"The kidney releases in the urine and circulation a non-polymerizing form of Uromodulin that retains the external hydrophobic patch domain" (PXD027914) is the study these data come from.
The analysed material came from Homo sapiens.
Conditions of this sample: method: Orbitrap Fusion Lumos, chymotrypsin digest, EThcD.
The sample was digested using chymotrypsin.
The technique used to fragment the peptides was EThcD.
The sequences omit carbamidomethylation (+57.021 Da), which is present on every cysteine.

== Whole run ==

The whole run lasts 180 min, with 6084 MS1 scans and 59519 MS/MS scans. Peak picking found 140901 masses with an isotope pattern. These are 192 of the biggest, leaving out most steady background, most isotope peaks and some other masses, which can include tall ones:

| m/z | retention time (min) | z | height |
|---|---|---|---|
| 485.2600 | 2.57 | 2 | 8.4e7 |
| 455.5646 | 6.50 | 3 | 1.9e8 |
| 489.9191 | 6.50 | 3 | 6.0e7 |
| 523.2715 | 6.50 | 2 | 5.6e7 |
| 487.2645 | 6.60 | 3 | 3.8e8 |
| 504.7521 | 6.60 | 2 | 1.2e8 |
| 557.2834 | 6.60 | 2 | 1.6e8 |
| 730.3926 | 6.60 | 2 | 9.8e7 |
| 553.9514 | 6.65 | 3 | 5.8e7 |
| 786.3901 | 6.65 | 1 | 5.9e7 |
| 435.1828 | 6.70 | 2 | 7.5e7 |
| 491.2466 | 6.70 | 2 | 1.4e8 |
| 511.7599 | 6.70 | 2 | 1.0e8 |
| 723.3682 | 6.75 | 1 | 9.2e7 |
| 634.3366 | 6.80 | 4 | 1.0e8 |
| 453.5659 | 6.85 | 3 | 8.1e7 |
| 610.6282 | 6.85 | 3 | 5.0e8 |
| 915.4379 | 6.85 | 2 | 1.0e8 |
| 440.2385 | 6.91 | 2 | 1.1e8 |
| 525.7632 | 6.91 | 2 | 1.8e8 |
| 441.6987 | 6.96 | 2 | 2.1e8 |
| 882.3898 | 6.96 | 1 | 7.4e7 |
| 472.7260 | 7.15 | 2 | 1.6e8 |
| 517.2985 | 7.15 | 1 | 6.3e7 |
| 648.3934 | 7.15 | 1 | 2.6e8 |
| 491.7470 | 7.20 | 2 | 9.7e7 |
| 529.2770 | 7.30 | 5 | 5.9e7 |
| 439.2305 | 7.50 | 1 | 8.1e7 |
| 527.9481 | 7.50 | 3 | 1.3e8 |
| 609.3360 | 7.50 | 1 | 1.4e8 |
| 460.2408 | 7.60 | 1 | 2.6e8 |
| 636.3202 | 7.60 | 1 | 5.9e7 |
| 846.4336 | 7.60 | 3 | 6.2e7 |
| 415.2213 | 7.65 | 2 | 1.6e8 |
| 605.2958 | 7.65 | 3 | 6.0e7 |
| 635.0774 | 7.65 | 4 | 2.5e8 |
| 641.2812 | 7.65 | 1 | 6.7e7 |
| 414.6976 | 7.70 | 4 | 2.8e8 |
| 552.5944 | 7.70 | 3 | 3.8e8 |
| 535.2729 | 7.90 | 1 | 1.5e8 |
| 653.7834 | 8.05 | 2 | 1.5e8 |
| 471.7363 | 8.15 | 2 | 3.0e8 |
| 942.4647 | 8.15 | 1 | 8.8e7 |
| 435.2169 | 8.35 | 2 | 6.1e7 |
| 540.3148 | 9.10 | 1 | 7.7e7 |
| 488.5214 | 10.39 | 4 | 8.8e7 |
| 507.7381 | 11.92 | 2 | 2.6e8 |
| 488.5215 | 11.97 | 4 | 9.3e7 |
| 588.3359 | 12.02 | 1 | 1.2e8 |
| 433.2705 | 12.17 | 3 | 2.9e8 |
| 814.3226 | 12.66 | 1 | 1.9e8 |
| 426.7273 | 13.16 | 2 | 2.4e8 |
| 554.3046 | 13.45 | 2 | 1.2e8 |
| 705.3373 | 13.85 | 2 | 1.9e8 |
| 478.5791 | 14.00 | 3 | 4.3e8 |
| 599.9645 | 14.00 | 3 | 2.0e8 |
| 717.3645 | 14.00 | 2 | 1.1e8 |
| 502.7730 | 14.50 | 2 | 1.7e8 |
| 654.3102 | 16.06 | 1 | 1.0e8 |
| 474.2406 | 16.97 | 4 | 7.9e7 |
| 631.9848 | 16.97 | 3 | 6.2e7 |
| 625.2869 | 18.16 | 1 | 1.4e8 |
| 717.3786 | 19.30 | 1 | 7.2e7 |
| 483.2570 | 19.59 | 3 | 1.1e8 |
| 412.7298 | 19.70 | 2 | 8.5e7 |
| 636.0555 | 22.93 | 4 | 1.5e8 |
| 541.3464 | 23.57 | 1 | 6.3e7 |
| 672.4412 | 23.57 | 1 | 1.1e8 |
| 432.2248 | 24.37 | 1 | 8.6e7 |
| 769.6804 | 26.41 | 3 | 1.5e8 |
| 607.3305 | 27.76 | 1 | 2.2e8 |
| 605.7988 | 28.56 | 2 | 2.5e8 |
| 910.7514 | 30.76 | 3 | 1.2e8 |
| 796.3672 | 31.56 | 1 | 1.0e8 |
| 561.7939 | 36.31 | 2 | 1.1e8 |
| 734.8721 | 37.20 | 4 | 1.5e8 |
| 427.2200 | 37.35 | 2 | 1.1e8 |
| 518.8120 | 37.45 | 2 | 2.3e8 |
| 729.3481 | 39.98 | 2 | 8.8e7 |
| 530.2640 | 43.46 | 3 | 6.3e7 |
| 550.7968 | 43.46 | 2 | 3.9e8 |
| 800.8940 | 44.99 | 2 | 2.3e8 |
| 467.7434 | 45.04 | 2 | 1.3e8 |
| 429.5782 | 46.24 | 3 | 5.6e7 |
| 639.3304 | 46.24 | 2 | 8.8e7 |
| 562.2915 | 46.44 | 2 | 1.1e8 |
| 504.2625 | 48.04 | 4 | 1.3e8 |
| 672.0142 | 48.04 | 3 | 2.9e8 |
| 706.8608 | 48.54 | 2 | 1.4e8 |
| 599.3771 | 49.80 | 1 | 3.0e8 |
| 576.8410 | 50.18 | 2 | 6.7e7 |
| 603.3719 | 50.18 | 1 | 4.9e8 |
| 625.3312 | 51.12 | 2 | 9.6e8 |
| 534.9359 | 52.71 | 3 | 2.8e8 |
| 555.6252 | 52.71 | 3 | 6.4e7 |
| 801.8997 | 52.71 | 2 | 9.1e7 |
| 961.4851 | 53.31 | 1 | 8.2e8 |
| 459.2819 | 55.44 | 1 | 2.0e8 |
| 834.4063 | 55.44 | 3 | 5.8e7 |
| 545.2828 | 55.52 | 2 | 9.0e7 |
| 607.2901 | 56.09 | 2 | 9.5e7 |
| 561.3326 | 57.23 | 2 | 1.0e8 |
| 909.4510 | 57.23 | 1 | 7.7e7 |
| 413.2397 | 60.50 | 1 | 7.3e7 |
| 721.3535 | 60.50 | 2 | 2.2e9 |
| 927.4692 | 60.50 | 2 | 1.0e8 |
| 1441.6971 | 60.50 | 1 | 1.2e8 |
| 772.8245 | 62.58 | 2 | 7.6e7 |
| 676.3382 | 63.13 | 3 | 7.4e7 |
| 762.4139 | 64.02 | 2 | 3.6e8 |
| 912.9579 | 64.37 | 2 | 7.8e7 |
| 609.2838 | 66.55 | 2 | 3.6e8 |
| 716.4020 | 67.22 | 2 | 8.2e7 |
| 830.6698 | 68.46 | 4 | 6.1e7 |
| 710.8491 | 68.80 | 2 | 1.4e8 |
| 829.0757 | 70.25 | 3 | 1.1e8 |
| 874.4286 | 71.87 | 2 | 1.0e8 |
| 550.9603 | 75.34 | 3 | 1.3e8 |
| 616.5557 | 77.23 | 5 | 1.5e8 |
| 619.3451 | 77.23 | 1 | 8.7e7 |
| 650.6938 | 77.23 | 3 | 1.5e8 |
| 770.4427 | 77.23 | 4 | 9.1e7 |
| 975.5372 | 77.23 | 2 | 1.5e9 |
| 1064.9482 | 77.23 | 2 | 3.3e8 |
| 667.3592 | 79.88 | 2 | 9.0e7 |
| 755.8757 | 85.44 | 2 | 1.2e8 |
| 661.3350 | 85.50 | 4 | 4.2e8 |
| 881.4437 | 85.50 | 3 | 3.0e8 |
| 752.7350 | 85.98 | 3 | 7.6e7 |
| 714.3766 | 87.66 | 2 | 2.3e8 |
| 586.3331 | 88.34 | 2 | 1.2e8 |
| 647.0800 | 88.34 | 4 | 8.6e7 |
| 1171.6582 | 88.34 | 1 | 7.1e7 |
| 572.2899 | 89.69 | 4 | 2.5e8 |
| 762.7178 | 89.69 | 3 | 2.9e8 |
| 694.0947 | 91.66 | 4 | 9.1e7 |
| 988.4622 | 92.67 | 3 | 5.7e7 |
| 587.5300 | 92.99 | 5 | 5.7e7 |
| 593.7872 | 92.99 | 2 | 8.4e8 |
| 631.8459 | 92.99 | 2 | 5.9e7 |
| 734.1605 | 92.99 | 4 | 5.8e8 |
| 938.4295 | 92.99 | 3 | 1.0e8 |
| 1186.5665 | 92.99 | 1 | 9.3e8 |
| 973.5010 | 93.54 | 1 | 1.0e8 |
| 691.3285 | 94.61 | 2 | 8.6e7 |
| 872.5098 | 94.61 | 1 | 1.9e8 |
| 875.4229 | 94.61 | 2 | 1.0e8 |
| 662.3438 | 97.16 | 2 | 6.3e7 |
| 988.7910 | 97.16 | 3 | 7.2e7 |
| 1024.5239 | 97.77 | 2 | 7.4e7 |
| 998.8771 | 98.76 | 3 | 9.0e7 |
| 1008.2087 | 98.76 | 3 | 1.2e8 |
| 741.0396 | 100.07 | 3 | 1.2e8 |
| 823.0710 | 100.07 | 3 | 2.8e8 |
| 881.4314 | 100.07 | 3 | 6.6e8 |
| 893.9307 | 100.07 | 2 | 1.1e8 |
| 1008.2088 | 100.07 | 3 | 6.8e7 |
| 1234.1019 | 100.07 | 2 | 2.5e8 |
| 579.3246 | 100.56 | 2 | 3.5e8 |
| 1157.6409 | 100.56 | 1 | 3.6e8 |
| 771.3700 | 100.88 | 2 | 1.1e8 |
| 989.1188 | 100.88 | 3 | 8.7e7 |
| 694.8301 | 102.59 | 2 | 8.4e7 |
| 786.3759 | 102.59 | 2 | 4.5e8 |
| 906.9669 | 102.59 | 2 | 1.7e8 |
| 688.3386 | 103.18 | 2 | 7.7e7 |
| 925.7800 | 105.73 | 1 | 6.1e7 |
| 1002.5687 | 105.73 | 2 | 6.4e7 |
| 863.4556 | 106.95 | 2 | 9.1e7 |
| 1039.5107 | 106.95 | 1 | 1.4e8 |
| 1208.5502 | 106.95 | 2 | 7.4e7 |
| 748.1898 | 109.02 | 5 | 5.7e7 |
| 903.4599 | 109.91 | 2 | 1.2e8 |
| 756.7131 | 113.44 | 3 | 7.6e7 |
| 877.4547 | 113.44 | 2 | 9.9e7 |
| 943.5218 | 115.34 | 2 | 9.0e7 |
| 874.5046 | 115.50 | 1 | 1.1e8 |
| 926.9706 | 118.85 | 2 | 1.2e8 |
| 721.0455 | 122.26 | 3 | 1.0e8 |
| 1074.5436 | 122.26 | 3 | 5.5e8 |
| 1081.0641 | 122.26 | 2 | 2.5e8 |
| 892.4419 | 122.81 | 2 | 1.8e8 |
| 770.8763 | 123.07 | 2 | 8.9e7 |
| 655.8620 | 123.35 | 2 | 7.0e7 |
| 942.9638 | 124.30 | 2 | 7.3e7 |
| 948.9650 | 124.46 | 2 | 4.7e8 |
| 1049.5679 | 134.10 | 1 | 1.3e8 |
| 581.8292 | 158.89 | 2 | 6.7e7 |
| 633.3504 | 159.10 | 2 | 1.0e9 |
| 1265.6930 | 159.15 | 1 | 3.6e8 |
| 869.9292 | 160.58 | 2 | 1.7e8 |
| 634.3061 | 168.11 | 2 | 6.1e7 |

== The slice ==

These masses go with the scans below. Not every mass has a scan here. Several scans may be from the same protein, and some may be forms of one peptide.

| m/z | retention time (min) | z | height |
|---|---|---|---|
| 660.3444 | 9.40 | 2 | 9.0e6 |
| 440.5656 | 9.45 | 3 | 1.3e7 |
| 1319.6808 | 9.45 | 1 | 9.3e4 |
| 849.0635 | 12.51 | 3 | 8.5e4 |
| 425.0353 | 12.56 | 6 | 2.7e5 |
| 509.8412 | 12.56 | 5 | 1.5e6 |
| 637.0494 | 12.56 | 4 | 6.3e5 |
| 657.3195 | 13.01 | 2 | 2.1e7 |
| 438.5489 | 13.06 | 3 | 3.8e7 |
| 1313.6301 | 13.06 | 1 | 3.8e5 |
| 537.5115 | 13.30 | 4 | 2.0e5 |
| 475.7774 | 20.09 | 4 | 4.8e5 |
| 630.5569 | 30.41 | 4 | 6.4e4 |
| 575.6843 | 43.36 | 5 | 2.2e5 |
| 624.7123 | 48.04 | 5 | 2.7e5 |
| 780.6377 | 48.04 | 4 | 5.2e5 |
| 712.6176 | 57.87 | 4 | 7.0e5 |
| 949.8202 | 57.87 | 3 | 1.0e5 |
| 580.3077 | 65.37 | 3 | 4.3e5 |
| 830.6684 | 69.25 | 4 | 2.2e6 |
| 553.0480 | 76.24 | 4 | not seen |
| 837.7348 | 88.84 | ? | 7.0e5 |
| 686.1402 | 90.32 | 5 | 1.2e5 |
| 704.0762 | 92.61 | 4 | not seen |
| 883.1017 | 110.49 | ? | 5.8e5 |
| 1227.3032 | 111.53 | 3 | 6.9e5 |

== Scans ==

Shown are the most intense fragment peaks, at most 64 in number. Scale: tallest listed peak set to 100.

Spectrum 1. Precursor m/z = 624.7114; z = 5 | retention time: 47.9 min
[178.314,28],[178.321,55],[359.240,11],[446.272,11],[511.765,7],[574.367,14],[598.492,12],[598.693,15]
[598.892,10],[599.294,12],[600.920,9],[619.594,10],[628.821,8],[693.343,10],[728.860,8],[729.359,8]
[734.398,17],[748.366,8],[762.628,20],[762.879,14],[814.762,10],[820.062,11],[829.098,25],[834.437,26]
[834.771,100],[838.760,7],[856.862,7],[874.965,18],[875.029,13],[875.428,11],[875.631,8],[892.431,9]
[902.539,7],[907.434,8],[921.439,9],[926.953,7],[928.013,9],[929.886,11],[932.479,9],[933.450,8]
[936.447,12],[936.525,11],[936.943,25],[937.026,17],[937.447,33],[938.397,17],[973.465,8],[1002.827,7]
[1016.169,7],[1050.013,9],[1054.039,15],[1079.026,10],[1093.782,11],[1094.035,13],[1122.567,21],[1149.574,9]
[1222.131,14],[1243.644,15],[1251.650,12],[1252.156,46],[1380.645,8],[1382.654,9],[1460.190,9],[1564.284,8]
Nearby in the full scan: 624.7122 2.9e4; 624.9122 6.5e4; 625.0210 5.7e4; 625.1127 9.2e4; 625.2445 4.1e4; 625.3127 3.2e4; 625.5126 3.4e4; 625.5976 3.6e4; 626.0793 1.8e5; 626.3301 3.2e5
Peaks accounted for: 1050.013 = z18++, 892.431 = z22+++, 921.439 = z23+++, 973.465 = z25+++, 1016.169 = z26+++, 359.240 = c4+, 446.272 = c5+, 574.367 = c6+, 734.398 = c7+, 511.765 = c9++, 628.821 = c11++, 693.343 = c12++, 728.860 = c13++, 907.434 = c23+++, 936.447 = c24+++, 729.359 = c13++ 13C
Putative peptide: GKVGSKCCKHPEAKRMPCAEDYLSVVL
Reliability: very strong

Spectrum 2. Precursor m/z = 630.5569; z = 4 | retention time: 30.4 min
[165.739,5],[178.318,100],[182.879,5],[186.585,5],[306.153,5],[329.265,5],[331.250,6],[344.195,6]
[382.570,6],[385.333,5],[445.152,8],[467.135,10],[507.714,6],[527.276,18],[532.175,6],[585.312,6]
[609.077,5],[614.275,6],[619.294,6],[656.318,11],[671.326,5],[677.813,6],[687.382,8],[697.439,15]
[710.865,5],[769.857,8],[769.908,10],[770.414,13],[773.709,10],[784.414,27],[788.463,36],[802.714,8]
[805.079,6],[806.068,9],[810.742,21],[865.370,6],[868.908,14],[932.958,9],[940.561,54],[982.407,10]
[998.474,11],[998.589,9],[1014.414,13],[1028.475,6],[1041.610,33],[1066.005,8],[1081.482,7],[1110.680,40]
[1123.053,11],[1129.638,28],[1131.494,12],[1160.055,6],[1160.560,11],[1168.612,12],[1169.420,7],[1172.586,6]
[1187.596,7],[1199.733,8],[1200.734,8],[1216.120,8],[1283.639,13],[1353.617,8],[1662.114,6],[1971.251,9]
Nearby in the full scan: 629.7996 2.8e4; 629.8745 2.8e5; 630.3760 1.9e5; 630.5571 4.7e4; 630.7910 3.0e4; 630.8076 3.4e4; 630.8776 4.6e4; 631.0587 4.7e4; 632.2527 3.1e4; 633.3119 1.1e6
Peaks accounted for: 982.407 = z8+, 1081.482 = z9+, 619.294 = z10++, 769.857 = z13++, 868.908 = z15++, 932.958 = z16++, 1066.005 = z18++, 527.276 = c4+, 656.318 = c5+, 784.414 = c6+, 1168.612 = c10+, 1283.639 = c11+, 769.908 = c13++, 1353.617 = z11+H+, 770.414 = c13++ 13C
Putative peptide: CVLHEKTPVSDRVTKCCTESL
Reliability: strong

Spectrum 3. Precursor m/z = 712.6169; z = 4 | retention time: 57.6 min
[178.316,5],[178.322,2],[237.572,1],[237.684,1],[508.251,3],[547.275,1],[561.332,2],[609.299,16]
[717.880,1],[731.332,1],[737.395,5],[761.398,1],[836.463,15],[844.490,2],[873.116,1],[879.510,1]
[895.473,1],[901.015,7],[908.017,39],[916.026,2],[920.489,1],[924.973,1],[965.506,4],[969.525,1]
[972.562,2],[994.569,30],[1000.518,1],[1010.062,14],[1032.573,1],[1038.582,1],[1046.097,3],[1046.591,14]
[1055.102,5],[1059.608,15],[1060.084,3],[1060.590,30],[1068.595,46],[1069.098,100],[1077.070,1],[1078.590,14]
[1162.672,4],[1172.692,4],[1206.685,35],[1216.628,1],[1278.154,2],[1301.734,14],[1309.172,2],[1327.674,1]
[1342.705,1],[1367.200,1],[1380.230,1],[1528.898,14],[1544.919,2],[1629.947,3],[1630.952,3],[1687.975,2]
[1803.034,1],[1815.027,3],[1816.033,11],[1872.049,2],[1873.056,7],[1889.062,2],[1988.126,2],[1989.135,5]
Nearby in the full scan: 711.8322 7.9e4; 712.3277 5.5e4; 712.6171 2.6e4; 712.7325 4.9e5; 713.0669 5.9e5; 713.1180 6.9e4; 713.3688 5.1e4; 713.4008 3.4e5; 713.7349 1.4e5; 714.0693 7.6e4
Peaks accounted for: 717.880 = z12++, 761.398 = z13++, 924.973 = z16++, 731.332 = c7+, 1000.518 = c9+, 1327.674 = c12+, 969.525 = c18++, 1077.070 = c20++, 1278.154 = c23++, 547.275 = b10-H2O++
Putative peptide: TNANTPDRLQQASLPLLSNTNCKKY
Reliability: strong

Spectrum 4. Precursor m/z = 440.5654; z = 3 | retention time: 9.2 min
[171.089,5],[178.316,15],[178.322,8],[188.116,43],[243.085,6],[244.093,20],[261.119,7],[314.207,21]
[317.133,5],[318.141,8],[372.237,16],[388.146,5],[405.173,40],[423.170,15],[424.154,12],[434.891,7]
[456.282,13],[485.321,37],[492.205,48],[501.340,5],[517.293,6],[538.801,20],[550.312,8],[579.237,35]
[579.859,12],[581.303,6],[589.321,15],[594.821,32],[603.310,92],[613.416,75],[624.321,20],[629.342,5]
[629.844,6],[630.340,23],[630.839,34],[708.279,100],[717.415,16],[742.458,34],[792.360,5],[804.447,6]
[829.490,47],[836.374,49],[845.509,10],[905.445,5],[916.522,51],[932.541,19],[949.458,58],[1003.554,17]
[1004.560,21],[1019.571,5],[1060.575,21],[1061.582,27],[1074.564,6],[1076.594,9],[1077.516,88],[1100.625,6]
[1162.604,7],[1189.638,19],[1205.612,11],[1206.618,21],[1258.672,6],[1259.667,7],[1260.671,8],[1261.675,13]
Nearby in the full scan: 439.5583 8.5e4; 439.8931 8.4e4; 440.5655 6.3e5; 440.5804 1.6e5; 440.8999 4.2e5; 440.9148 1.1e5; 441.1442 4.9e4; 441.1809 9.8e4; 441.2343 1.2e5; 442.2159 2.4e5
Peaks accounted for: 501.340 = y4+, 845.509 = y7+, 932.541 = y8+, 1019.571 = y9+, 1076.594 = y10+, 538.801 = y10++, 372.237 = z3+, 485.321 = z4+, 613.416 = z5+, 742.458 = z6+, 829.490 = z7+, 916.522 = z8+, 1003.554 = z9+, 1060.575 = z10+, 594.821 = z11++, 244.093 = b2+, 388.146 = b4+, 261.119 = c2+, 318.141 = c3+, 405.173 = c4+, 492.205 = c5+, 579.237 = c6+, 708.279 = c7+, 836.374 = c8+, 949.458 = c9+, 1077.516 = c10+, 1205.612 = c11+, 603.310 = c11++, 1004.560 = z9+H+, 1061.582 = z10+H+, 1189.638 = z11+H+, 317.133 = c3-H+, 434.891 = prec-NH3+++
Putative peptide: DQGSSSEKIQKL
Reliability: very strong

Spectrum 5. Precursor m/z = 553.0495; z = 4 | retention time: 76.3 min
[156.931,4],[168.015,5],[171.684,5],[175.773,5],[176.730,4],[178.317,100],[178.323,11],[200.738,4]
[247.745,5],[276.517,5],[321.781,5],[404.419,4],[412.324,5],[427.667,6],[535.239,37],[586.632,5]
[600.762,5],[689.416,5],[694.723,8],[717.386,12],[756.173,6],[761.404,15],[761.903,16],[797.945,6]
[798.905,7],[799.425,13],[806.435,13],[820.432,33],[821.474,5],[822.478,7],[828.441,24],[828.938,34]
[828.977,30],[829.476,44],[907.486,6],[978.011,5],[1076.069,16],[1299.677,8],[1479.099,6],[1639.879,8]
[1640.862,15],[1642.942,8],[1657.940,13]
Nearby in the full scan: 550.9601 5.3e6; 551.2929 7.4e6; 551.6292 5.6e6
Peaks accounted for: none made
Putative peptide: unidentified

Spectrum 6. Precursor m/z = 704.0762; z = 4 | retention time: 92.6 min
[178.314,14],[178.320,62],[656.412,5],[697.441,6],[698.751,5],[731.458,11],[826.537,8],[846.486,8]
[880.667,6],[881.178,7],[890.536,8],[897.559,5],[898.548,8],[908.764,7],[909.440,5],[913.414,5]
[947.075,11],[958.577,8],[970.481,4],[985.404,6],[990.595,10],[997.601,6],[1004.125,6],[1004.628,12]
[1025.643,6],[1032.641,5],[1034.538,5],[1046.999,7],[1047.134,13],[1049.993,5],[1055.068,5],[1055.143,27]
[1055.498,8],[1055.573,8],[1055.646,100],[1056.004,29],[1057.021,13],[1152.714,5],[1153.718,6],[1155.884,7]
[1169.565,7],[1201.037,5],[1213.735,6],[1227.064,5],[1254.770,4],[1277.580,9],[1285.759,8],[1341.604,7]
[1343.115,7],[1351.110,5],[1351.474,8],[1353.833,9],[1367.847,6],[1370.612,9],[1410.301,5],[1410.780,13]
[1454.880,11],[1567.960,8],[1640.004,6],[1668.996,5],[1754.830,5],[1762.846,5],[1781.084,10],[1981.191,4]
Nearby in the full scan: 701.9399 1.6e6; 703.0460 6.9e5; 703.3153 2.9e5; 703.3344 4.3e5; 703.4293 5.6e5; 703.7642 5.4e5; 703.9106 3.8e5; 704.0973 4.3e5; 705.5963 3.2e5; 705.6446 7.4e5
Peaks accounted for: 1227.064 = z25++, 1277.580 = z26++, 1341.604 = b27++, 731.458 = c6+, 846.486 = c7+, 1201.037 = c23++
Putative peptide: WGTKIKDAMICAGASGVSSCMGDSGGPL
Reliability: weak

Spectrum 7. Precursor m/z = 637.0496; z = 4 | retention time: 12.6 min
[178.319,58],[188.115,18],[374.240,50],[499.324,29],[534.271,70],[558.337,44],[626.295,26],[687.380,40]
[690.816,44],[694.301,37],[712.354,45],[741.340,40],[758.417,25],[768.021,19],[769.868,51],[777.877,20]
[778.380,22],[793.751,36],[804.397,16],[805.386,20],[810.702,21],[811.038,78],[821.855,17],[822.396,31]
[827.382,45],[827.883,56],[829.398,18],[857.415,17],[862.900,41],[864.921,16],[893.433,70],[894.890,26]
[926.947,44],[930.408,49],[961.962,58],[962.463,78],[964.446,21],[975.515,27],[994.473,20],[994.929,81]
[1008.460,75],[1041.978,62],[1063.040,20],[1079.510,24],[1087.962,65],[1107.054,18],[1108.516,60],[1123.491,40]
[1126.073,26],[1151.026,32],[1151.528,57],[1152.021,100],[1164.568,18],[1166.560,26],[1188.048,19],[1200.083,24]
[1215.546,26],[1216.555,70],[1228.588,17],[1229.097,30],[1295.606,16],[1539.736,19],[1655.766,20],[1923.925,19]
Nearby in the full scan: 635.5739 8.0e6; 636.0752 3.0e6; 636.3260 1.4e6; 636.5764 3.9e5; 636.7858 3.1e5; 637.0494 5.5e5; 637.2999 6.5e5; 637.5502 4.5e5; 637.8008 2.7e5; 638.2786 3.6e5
Peaks accounted for: 777.877 = y13++, 558.337 = z5+, 687.380 = z6+, 758.417 = z7+, 1166.560 = z10+, 1295.606 = z11+, 712.354 = z12++, 769.868 = z13++, 827.382 = z14++, 862.900 = z15++, 926.947 = z16++, 1151.026 = z19++, 1215.546 = z20++, 810.702 = z20+++, 374.240 = c3+, 534.271 = c4+, 694.301 = c5+, 822.396 = c6+, 893.433 = c7+, 1008.460 = c8+, 1123.491 = c9+, 626.295 = c10++, 690.816 = c11++, 741.340 = c12++, 894.890 = c14++, 930.408 = c15++, 994.929 = c16++, 1087.962 = c18++, 811.038 = c20+++, 1164.568 = y10-H2O+, 1539.736 = z13+H+, 1216.555 = b10-H2O+, 778.380 = y13++ 13C, 827.883 = z14++ 13C, 1151.528 = z19++ 13C, 1152.021 = z19++ 13C2
Putative peptide: VEKCCKADDKETCFAEEGKKL
Reliability: very strong

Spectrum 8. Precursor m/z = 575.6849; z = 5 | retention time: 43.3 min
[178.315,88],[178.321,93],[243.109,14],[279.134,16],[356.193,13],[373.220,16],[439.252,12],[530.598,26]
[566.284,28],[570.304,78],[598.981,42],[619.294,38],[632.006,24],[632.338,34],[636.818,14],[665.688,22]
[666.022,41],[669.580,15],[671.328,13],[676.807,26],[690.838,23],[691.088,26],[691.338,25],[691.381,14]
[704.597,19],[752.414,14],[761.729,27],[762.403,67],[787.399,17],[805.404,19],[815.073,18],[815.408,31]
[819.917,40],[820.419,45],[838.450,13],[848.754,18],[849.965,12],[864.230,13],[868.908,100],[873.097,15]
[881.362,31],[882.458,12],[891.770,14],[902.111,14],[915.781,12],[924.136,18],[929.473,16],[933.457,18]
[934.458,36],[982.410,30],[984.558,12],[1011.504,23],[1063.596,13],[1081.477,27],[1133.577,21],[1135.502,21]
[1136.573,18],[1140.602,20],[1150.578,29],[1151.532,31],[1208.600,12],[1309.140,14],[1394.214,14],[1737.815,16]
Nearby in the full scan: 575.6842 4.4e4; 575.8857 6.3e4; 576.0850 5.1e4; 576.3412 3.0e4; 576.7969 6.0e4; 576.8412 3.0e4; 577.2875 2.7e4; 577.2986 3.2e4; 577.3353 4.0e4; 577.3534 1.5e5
Against scan 2, the neutral mass is about 355.19 Da heavier. Shared peaks include scan 2's z8+, z9+, z10++ and z15++. Shifted by that mass: scan 2's c4+ to 882.458 (c7+ here), c5+ to 1011.504 (c8+ here).
Peaks accounted for: 881.362 = z7+, 982.410 = z8+, 1081.477 = z9+, 619.294 = z10++, 676.807 = z11++, 868.908 = z15++, 243.109 = b2+, 356.193 = b3+, 1133.577 = b19++, 373.220 = c3+, 882.458 = c7+, 1011.504 = c8+, 570.304 = c9++, 762.403 = c13++, 819.917 = c14++, 598.981 = c15+++, 632.006 = c16+++, 665.688 = c17+++, 761.729 = c19+++, 815.073 = c20+++, 848.754 = c21+++, 891.770 = c22+++, 1737.815 = z15+H+, 632.338 = c16+++ 13C, 666.022 = c17+++ 13C, 815.408 = c20+++ 13C, 820.419 = c14++ 13C
Putative peptide: NQLCVLHEKTPVSDRVTKCCTESL
Reliability: very strong

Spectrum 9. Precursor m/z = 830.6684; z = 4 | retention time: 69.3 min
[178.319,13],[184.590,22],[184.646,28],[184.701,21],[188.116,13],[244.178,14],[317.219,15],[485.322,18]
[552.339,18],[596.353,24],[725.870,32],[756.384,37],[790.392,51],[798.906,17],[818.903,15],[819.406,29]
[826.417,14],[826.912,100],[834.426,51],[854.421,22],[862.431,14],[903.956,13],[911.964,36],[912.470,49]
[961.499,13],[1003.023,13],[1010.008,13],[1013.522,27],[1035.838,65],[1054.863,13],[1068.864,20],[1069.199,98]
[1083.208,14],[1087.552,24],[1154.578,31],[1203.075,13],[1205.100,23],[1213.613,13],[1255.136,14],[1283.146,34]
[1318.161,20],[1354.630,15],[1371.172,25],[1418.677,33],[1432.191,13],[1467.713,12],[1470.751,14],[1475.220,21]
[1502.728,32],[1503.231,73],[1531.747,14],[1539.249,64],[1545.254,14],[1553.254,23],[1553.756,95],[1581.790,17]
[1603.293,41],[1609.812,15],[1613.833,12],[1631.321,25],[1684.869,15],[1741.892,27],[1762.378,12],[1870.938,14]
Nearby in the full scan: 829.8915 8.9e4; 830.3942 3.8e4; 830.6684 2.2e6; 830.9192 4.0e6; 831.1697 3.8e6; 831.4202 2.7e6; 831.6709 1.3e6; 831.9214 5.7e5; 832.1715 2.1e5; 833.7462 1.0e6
Peaks accounted for: 826.912 = y15++, 862.431 = y16++, 911.964 = y17++, 961.499 = y18++, 1371.172 = y26++, 1475.220 = y28++, 244.178 = z2+, 485.322 = z4+, 725.870 = z13++, 790.392 = z14++, 818.903 = z15++, 854.421 = z16++, 903.956 = z17++, 1003.023 = z19++, 1154.578 = z22++, 1205.100 = z23++, 1283.146 = z25++, 1502.728 = z29++, 1553.254 = z30++, 1035.838 = z30+++, 1068.864 = z31+++, 798.906 = b16++, 834.426 = b17++, 317.219 = c3+, 596.353 = c6+, 756.384 = c7+, 912.470 = c9+, 1013.522 = c10+, 1613.833 = c16+, 1684.869 = c17+, 1741.892 = c18+, 1870.938 = c19+, 1203.075 = c24++, 1354.630 = c27++, 1418.677 = c28++, 1539.249 = c30++, 1603.293 = c31++, 1069.199 = c31+++, 826.417 = prec-NH3++++, 819.406 = z15++ 13C, 1503.231 = z29++ 13C
Putative peptide: VVTAAHCGVTTSDVVVAGEFDQGSSSEKIQKL
Reliability: very strong

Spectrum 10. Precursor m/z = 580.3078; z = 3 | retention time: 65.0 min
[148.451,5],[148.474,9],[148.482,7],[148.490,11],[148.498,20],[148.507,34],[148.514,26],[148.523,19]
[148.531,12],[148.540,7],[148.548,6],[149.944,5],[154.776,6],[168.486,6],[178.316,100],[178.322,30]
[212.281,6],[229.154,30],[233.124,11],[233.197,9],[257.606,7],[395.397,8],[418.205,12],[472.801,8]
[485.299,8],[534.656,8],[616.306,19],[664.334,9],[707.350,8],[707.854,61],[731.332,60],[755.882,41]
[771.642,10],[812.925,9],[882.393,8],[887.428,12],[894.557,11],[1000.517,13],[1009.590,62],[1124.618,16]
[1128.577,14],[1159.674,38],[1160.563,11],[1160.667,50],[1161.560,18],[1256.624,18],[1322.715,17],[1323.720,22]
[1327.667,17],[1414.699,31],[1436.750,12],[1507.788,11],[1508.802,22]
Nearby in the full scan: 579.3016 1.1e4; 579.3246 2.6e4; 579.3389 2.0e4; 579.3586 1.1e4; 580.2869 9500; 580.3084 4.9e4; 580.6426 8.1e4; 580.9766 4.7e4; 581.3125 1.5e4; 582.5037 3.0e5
Against scan 3, this peptide measures about 1108.54 Da lighter. Recurring here: that scan's c7+, c9+ and c12+.
Peaks accounted for: 229.154 = y2+, 1009.590 = z9+, 1124.618 = z10+, 1322.715 = z12+, 1436.750 = z13+, 1507.788 = z14+, 755.882 = b14++, 233.124 = c2+, 418.205 = c4+, 616.306 = c6+, 731.332 = c7+, 887.428 = c8+, 1000.517 = c9+, 1128.577 = c10+, 1256.624 = c11+, 1327.667 = c12+, 664.334 = c12++, 1414.699 = c13+, 707.854 = c13++, 812.925 = c15++, 485.299 = z5+H+, 1323.720 = z12+H+, 1508.802 = z14+H+
Putative peptide: TNANTPDRLQQASLPL
Reliability: very strong

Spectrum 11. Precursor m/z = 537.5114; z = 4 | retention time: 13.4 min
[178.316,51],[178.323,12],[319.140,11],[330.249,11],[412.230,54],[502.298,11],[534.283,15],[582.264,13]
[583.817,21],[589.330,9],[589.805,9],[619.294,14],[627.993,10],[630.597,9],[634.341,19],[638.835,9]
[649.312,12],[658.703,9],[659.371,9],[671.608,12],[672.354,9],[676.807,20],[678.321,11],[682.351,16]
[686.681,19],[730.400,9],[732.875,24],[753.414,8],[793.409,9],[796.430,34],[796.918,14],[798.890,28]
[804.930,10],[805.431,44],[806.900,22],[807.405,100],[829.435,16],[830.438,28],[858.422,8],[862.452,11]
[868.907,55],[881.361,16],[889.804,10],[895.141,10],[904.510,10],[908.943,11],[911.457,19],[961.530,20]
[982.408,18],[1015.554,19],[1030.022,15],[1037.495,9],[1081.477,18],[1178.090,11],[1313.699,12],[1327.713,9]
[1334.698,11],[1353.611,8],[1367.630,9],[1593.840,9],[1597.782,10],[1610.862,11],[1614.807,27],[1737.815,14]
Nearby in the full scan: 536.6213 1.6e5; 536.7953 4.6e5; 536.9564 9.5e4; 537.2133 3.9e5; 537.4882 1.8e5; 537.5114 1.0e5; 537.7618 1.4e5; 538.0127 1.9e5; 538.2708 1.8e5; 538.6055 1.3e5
Against scan 2, the neutral mass is about 372.18 Da lighter. Shared peaks include that scan's z8+, z9+, z10++ and z15++. Shifted by that mass, divided by the ion's charge: that scan's c6+ to 412.230 (c3+ here), c10+ to 796.430 (c7+ here), c11+ to 911.457 (c8+ here), c13++ to 583.817 (c10++ here).
Peaks accounted for: 881.361 = z7+, 982.408 = z8+, 1081.477 = z9+, 619.294 = z10++, 676.807 = z11++, 868.907 = z15++, 412.230 = c3+, 796.430 = c7+, 911.457 = c8+, 534.283 = c9++, 583.817 = c10++, 634.341 = c11++, 858.422 = c14++, 908.943 = c15++, 649.312 = c16+++, 678.321 = c17+++, 1353.611 = z11+H+, 1737.815 = z15+H+
Putative peptide: HEKTPVSDRVTKCCTESL
Reliability: very strong

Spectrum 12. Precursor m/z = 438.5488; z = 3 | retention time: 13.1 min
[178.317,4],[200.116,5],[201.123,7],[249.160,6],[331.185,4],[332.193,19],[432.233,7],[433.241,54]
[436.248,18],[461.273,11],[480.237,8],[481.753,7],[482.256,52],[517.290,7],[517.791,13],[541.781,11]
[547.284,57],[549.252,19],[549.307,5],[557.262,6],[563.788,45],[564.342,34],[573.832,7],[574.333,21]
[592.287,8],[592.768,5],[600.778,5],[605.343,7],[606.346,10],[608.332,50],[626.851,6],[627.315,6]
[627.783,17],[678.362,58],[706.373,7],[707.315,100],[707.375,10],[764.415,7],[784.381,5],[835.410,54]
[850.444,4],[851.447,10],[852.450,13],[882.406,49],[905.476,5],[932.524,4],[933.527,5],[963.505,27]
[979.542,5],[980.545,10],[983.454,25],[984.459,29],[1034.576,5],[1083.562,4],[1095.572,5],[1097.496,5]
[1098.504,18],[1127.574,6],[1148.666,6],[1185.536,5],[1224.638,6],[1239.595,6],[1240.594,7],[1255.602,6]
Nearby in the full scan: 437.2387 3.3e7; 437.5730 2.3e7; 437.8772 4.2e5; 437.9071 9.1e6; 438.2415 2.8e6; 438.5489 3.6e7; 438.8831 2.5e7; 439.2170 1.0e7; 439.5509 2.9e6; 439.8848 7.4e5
Peaks accounted for: 784.381 = y5+, 557.262 = y8++, 600.778 = y9++, 480.237 = z3+, 608.332 = z4+, 882.406 = z6+, 983.454 = z7+, 1097.496 = z8+, 549.252 = z8++, 592.768 = z9++, 201.123 = b2+, 332.193 = c3+, 433.241 = c4+, 547.284 = c5+, 707.315 = c6+, 835.410 = c7+, 963.505 = c8+, 482.256 = c8++, 563.788 = c9++, 984.459 = z7+H+, 1098.504 = z8+H+, 1185.536 = z9+H+, 331.185 = c3-H+, 432.233 = c4-H+
Putative peptide: LSNTNCKKYW
Reliability: very strong

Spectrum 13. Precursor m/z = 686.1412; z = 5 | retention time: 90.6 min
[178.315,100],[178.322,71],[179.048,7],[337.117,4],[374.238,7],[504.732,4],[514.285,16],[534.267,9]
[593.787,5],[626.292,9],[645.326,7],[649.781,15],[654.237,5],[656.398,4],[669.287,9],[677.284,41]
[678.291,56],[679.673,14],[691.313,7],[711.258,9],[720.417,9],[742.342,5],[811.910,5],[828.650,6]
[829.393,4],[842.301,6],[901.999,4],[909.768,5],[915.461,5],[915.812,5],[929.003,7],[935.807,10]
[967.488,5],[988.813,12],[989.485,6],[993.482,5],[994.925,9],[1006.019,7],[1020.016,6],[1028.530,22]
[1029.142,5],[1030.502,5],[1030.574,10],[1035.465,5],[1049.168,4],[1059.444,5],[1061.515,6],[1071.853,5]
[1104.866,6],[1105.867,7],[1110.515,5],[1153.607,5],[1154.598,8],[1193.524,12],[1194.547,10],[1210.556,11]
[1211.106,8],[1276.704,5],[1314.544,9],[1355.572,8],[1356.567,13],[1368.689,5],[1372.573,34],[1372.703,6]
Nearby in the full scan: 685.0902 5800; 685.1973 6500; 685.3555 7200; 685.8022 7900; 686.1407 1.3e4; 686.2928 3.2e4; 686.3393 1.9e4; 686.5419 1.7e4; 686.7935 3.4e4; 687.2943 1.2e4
Relative to scan 7, the neutral mass is about 881.50 Da heavier. The peaks in common include scan 7's c3+, c4+, c10++ and c16++. Shifted by that mass, divided by the ion's charge: scan 7's c20+++ to 1104.866 (c30+++ here).
Peaks accounted for: 901.999 = y18++, 720.417 = z15++, 1061.515 = z29+++, 374.238 = c3+, 534.267 = c4+, 504.732 = c8++, 626.292 = c10++, 994.925 = c16++, 1059.444 = c17++, 1104.866 = c30+++
Putative peptide: VEKCCKADDKETCFAEEGKKLVAASQAALGL
Reliability: strong

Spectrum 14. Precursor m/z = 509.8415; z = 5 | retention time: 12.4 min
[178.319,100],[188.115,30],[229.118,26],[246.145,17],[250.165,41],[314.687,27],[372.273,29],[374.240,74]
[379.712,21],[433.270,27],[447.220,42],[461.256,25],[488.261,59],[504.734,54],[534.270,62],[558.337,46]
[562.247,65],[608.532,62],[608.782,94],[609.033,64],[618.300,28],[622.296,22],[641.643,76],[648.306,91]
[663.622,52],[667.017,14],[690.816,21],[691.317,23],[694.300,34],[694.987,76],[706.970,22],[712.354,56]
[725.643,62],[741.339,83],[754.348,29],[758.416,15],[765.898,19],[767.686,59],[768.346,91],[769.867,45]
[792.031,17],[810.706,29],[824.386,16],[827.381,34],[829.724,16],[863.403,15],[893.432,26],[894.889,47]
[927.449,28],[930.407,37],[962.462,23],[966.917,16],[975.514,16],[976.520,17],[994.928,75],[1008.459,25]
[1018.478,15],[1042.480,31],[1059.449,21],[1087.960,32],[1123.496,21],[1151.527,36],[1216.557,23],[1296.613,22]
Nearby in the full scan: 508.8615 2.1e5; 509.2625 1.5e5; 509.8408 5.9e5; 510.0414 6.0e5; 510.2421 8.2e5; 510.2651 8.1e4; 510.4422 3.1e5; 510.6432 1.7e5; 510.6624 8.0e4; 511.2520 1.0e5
Same neutral mass as scan 7, at another charge and at about the same time. The peaks in common include scan 7's c16++, c18++, z5+, z7+, z12++, z13++, z14++ and z20+++.
Peaks accounted for: 461.256 = y8++, 372.273 = z3+, 558.337 = z5+, 758.416 = z7+, 379.712 = z7++, 648.306 = z11++, 712.354 = z12++, 769.867 = z13++, 827.381 = z14++, 618.300 = z16+++, 767.686 = z19+++, 810.706 = z20+++, 229.118 = b2+, 246.145 = c2+, 374.240 = c3+, 534.270 = c4+, 694.300 = c5+, 893.432 = c7+, 447.220 = c7++, 1008.459 = c8+, 504.734 = c8++, 1123.496 = c9+, 562.247 = c9++, 690.816 = c11++, 741.339 = c12++, 894.889 = c14++, 930.407 = c15++, 994.928 = c16++, 663.622 = c16+++, 1059.449 = c17++, 1087.960 = c18++, 725.643 = c18+++, 768.346 = c19+++, 1296.613 = z11+H+, 691.317 = c11++ 13C
Putative peptide: VEKCCKADDKETCFAEEGKKL
Reliability: very strong

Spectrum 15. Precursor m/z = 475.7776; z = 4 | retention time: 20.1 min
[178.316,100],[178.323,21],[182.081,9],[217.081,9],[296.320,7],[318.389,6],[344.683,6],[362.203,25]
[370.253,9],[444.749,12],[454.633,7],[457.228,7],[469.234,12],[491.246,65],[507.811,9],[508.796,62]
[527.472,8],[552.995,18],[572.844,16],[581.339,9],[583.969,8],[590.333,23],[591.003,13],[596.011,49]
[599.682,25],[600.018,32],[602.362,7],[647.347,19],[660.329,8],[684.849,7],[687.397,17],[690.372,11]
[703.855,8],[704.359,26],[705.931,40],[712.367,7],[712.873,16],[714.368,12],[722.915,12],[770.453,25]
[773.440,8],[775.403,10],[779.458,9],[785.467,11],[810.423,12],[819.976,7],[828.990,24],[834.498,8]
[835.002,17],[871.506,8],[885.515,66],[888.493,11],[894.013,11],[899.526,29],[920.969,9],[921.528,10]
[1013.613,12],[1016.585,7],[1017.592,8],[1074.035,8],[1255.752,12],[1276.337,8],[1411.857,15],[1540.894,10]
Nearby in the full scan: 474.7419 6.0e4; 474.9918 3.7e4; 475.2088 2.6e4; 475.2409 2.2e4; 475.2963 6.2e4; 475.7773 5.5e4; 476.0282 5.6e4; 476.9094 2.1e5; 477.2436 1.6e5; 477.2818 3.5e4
Peaks accounted for: 773.440 = y7+, 885.515 = z8+, 1013.613 = z9+, 705.931 = z12++, 770.453 = z13++, 834.498 = z14++, 599.682 = z15+++, 217.081 = b2+, 1540.894 = b13+, 590.333 = b15+++, 362.203 = c3+, 491.246 = c4+, 647.347 = c5+, 775.403 = c6+, 888.493 = c7+, 444.749 = c7++, 1016.585 = c8+, 508.796 = c8++, 572.844 = c9++, 687.397 = c11++, 722.915 = c12++, 779.458 = c13++, 828.990 = c14++, 552.995 = c14+++, 596.011 = c15+++, 1411.857 = z12+H+, 600.018 = z15+++ 13C, 1017.592 = c8+ 13C
Putative peptide: SEKERQIKKQTALVEL
Reliability: very strong

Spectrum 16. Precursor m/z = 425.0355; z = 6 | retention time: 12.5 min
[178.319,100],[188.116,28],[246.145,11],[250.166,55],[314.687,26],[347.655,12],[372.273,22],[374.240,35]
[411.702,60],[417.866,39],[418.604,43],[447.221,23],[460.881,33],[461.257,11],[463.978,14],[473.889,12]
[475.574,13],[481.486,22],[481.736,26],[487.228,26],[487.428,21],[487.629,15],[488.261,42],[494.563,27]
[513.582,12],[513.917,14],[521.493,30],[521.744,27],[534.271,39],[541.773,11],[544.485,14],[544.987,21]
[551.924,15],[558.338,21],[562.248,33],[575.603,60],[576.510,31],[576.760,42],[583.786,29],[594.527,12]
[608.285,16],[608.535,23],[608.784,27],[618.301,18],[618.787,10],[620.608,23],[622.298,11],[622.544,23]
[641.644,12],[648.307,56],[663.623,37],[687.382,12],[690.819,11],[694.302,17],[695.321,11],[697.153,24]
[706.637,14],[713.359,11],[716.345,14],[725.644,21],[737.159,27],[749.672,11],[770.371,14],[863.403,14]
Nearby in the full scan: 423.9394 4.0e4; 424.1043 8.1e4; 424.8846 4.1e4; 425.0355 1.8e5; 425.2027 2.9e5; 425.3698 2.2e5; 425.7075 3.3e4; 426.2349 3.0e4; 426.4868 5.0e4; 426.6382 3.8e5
The same neutral mass as scan 7, at another charge and at about the same time. Shared peaks include scan 7's c3+, c4+, c5+, c11++, z5+ and z6+.
Peaks accounted for: 461.257 = y8++, 372.273 = z3+, 558.338 = z5+, 687.382 = z6+, 583.786 = z10++, 648.307 = z11++, 513.582 = z13+++, 551.924 = z14+++, 575.603 = z15+++, 618.301 = z16+++, 246.145 = c2+, 374.240 = c3+, 534.271 = c4+, 694.302 = c5+, 347.655 = c5++, 411.702 = c6++, 447.221 = c7++, 562.248 = c9++, 417.866 = c10+++, 690.819 = c11++, 460.881 = c11+++, 494.563 = c12+++, 620.608 = c15+++, 663.623 = c16+++, 706.637 = c17+++, 725.644 = c18+++, 513.917 = z13+++ 13C
Putative peptide: VEKCCKADDKETCFAEEGKKL
Reliability: very strong

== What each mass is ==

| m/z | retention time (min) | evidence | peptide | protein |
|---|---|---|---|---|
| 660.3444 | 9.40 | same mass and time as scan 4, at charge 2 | DQGSSSEKIQKL | Chymotrypsinogen A (P00766) of Bos taurus, a contaminant |
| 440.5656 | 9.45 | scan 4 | DQGSSSEKIQKL | Chymotrypsinogen A (P00766) of Bos taurus, a contaminant |
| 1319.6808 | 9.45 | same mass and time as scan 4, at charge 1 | DQGSSSEKIQKL | Chymotrypsinogen A (P00766) of Bos taurus, a contaminant |
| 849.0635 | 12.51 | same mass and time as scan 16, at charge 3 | VEKCCKADDKETCFAEEGKKL | ALB |
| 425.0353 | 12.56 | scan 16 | VEKCCKADDKETCFAEEGKKL | ALB |
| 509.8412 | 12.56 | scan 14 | VEKCCKADDKETCFAEEGKKL | ALB |
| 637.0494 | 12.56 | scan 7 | VEKCCKADDKETCFAEEGKKL | ALB |
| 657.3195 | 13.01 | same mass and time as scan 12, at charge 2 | LSNTNCKKYW | Chymotrypsinogen A (P00766) of Bos taurus, a contaminant |
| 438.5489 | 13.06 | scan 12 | LSNTNCKKYW | Chymotrypsinogen A (P00766) of Bos taurus, a contaminant |
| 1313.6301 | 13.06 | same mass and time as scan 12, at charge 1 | LSNTNCKKYW | Chymotrypsinogen A (P00766) of Bos taurus, a contaminant |
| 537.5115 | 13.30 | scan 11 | HEKTPVSDRVTKCCTESL | ALB |
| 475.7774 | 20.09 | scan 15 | SEKERQIKKQTALVEL | ALB |
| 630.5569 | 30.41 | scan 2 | CVLHEKTPVSDRVTKCCTESL | ALB |
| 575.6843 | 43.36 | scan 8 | NQLCVLHEKTPVSDRVTKCCTESL | ALB |
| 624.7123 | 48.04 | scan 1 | GKVGSKCCKHPEAKRMPCAEDYLSVVL | ALB |
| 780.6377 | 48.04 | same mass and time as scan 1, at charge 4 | GKVGSKCCKHPEAKRMPCAEDYLSVVL | ALB |
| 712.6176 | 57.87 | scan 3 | TNANTPDRLQQASLPLLSNTNCKKY | Chymotrypsinogen A (P00766) of Bos taurus, a contaminant |
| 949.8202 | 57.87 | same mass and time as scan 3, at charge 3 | TNANTPDRLQQASLPLLSNTNCKKY | Chymotrypsinogen A (P00766) of Bos taurus, a contaminant |
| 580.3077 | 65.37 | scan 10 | TNANTPDRLQQASLPL | Chymotrypsinogen A (P00766) of Bos taurus, a contaminant |
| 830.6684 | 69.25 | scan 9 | VVTAAHCGVTTSDVVVAGEFDQGSSSEKIQKL | Chymotrypsinogen A (P00766) of Bos taurus, a contaminant |
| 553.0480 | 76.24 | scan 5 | unknown | - |
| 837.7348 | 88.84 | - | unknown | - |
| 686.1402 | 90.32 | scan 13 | VEKCCKADDKETCFAEEGKKLVAASQAALGL | ALB |
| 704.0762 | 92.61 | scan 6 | WGTKIKDAMICAGASGVSSCMGDSGGPL (uncertain) | Chymotrypsinogen A (P00766) of Bos taurus, a contaminant, if the peptide is right |
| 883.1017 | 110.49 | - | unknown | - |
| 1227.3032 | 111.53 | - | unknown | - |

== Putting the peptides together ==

- Scans 1, 2, 7, 8, 11, 13, 14, 15 and 16: 7 peptides of Albumin (ALB, P02768). These scans cover residues 455-505, 541-556 and 579-609 of its 609 residues.
- Scans 3, 4, 9, 10 and 12: 5 peptides of Chymotrypsinogen A (P00766, Bos taurus), a common contaminant. These scans cover residues 52-83 and 147-172 of its 245 residues. Scan 6 may belong here too.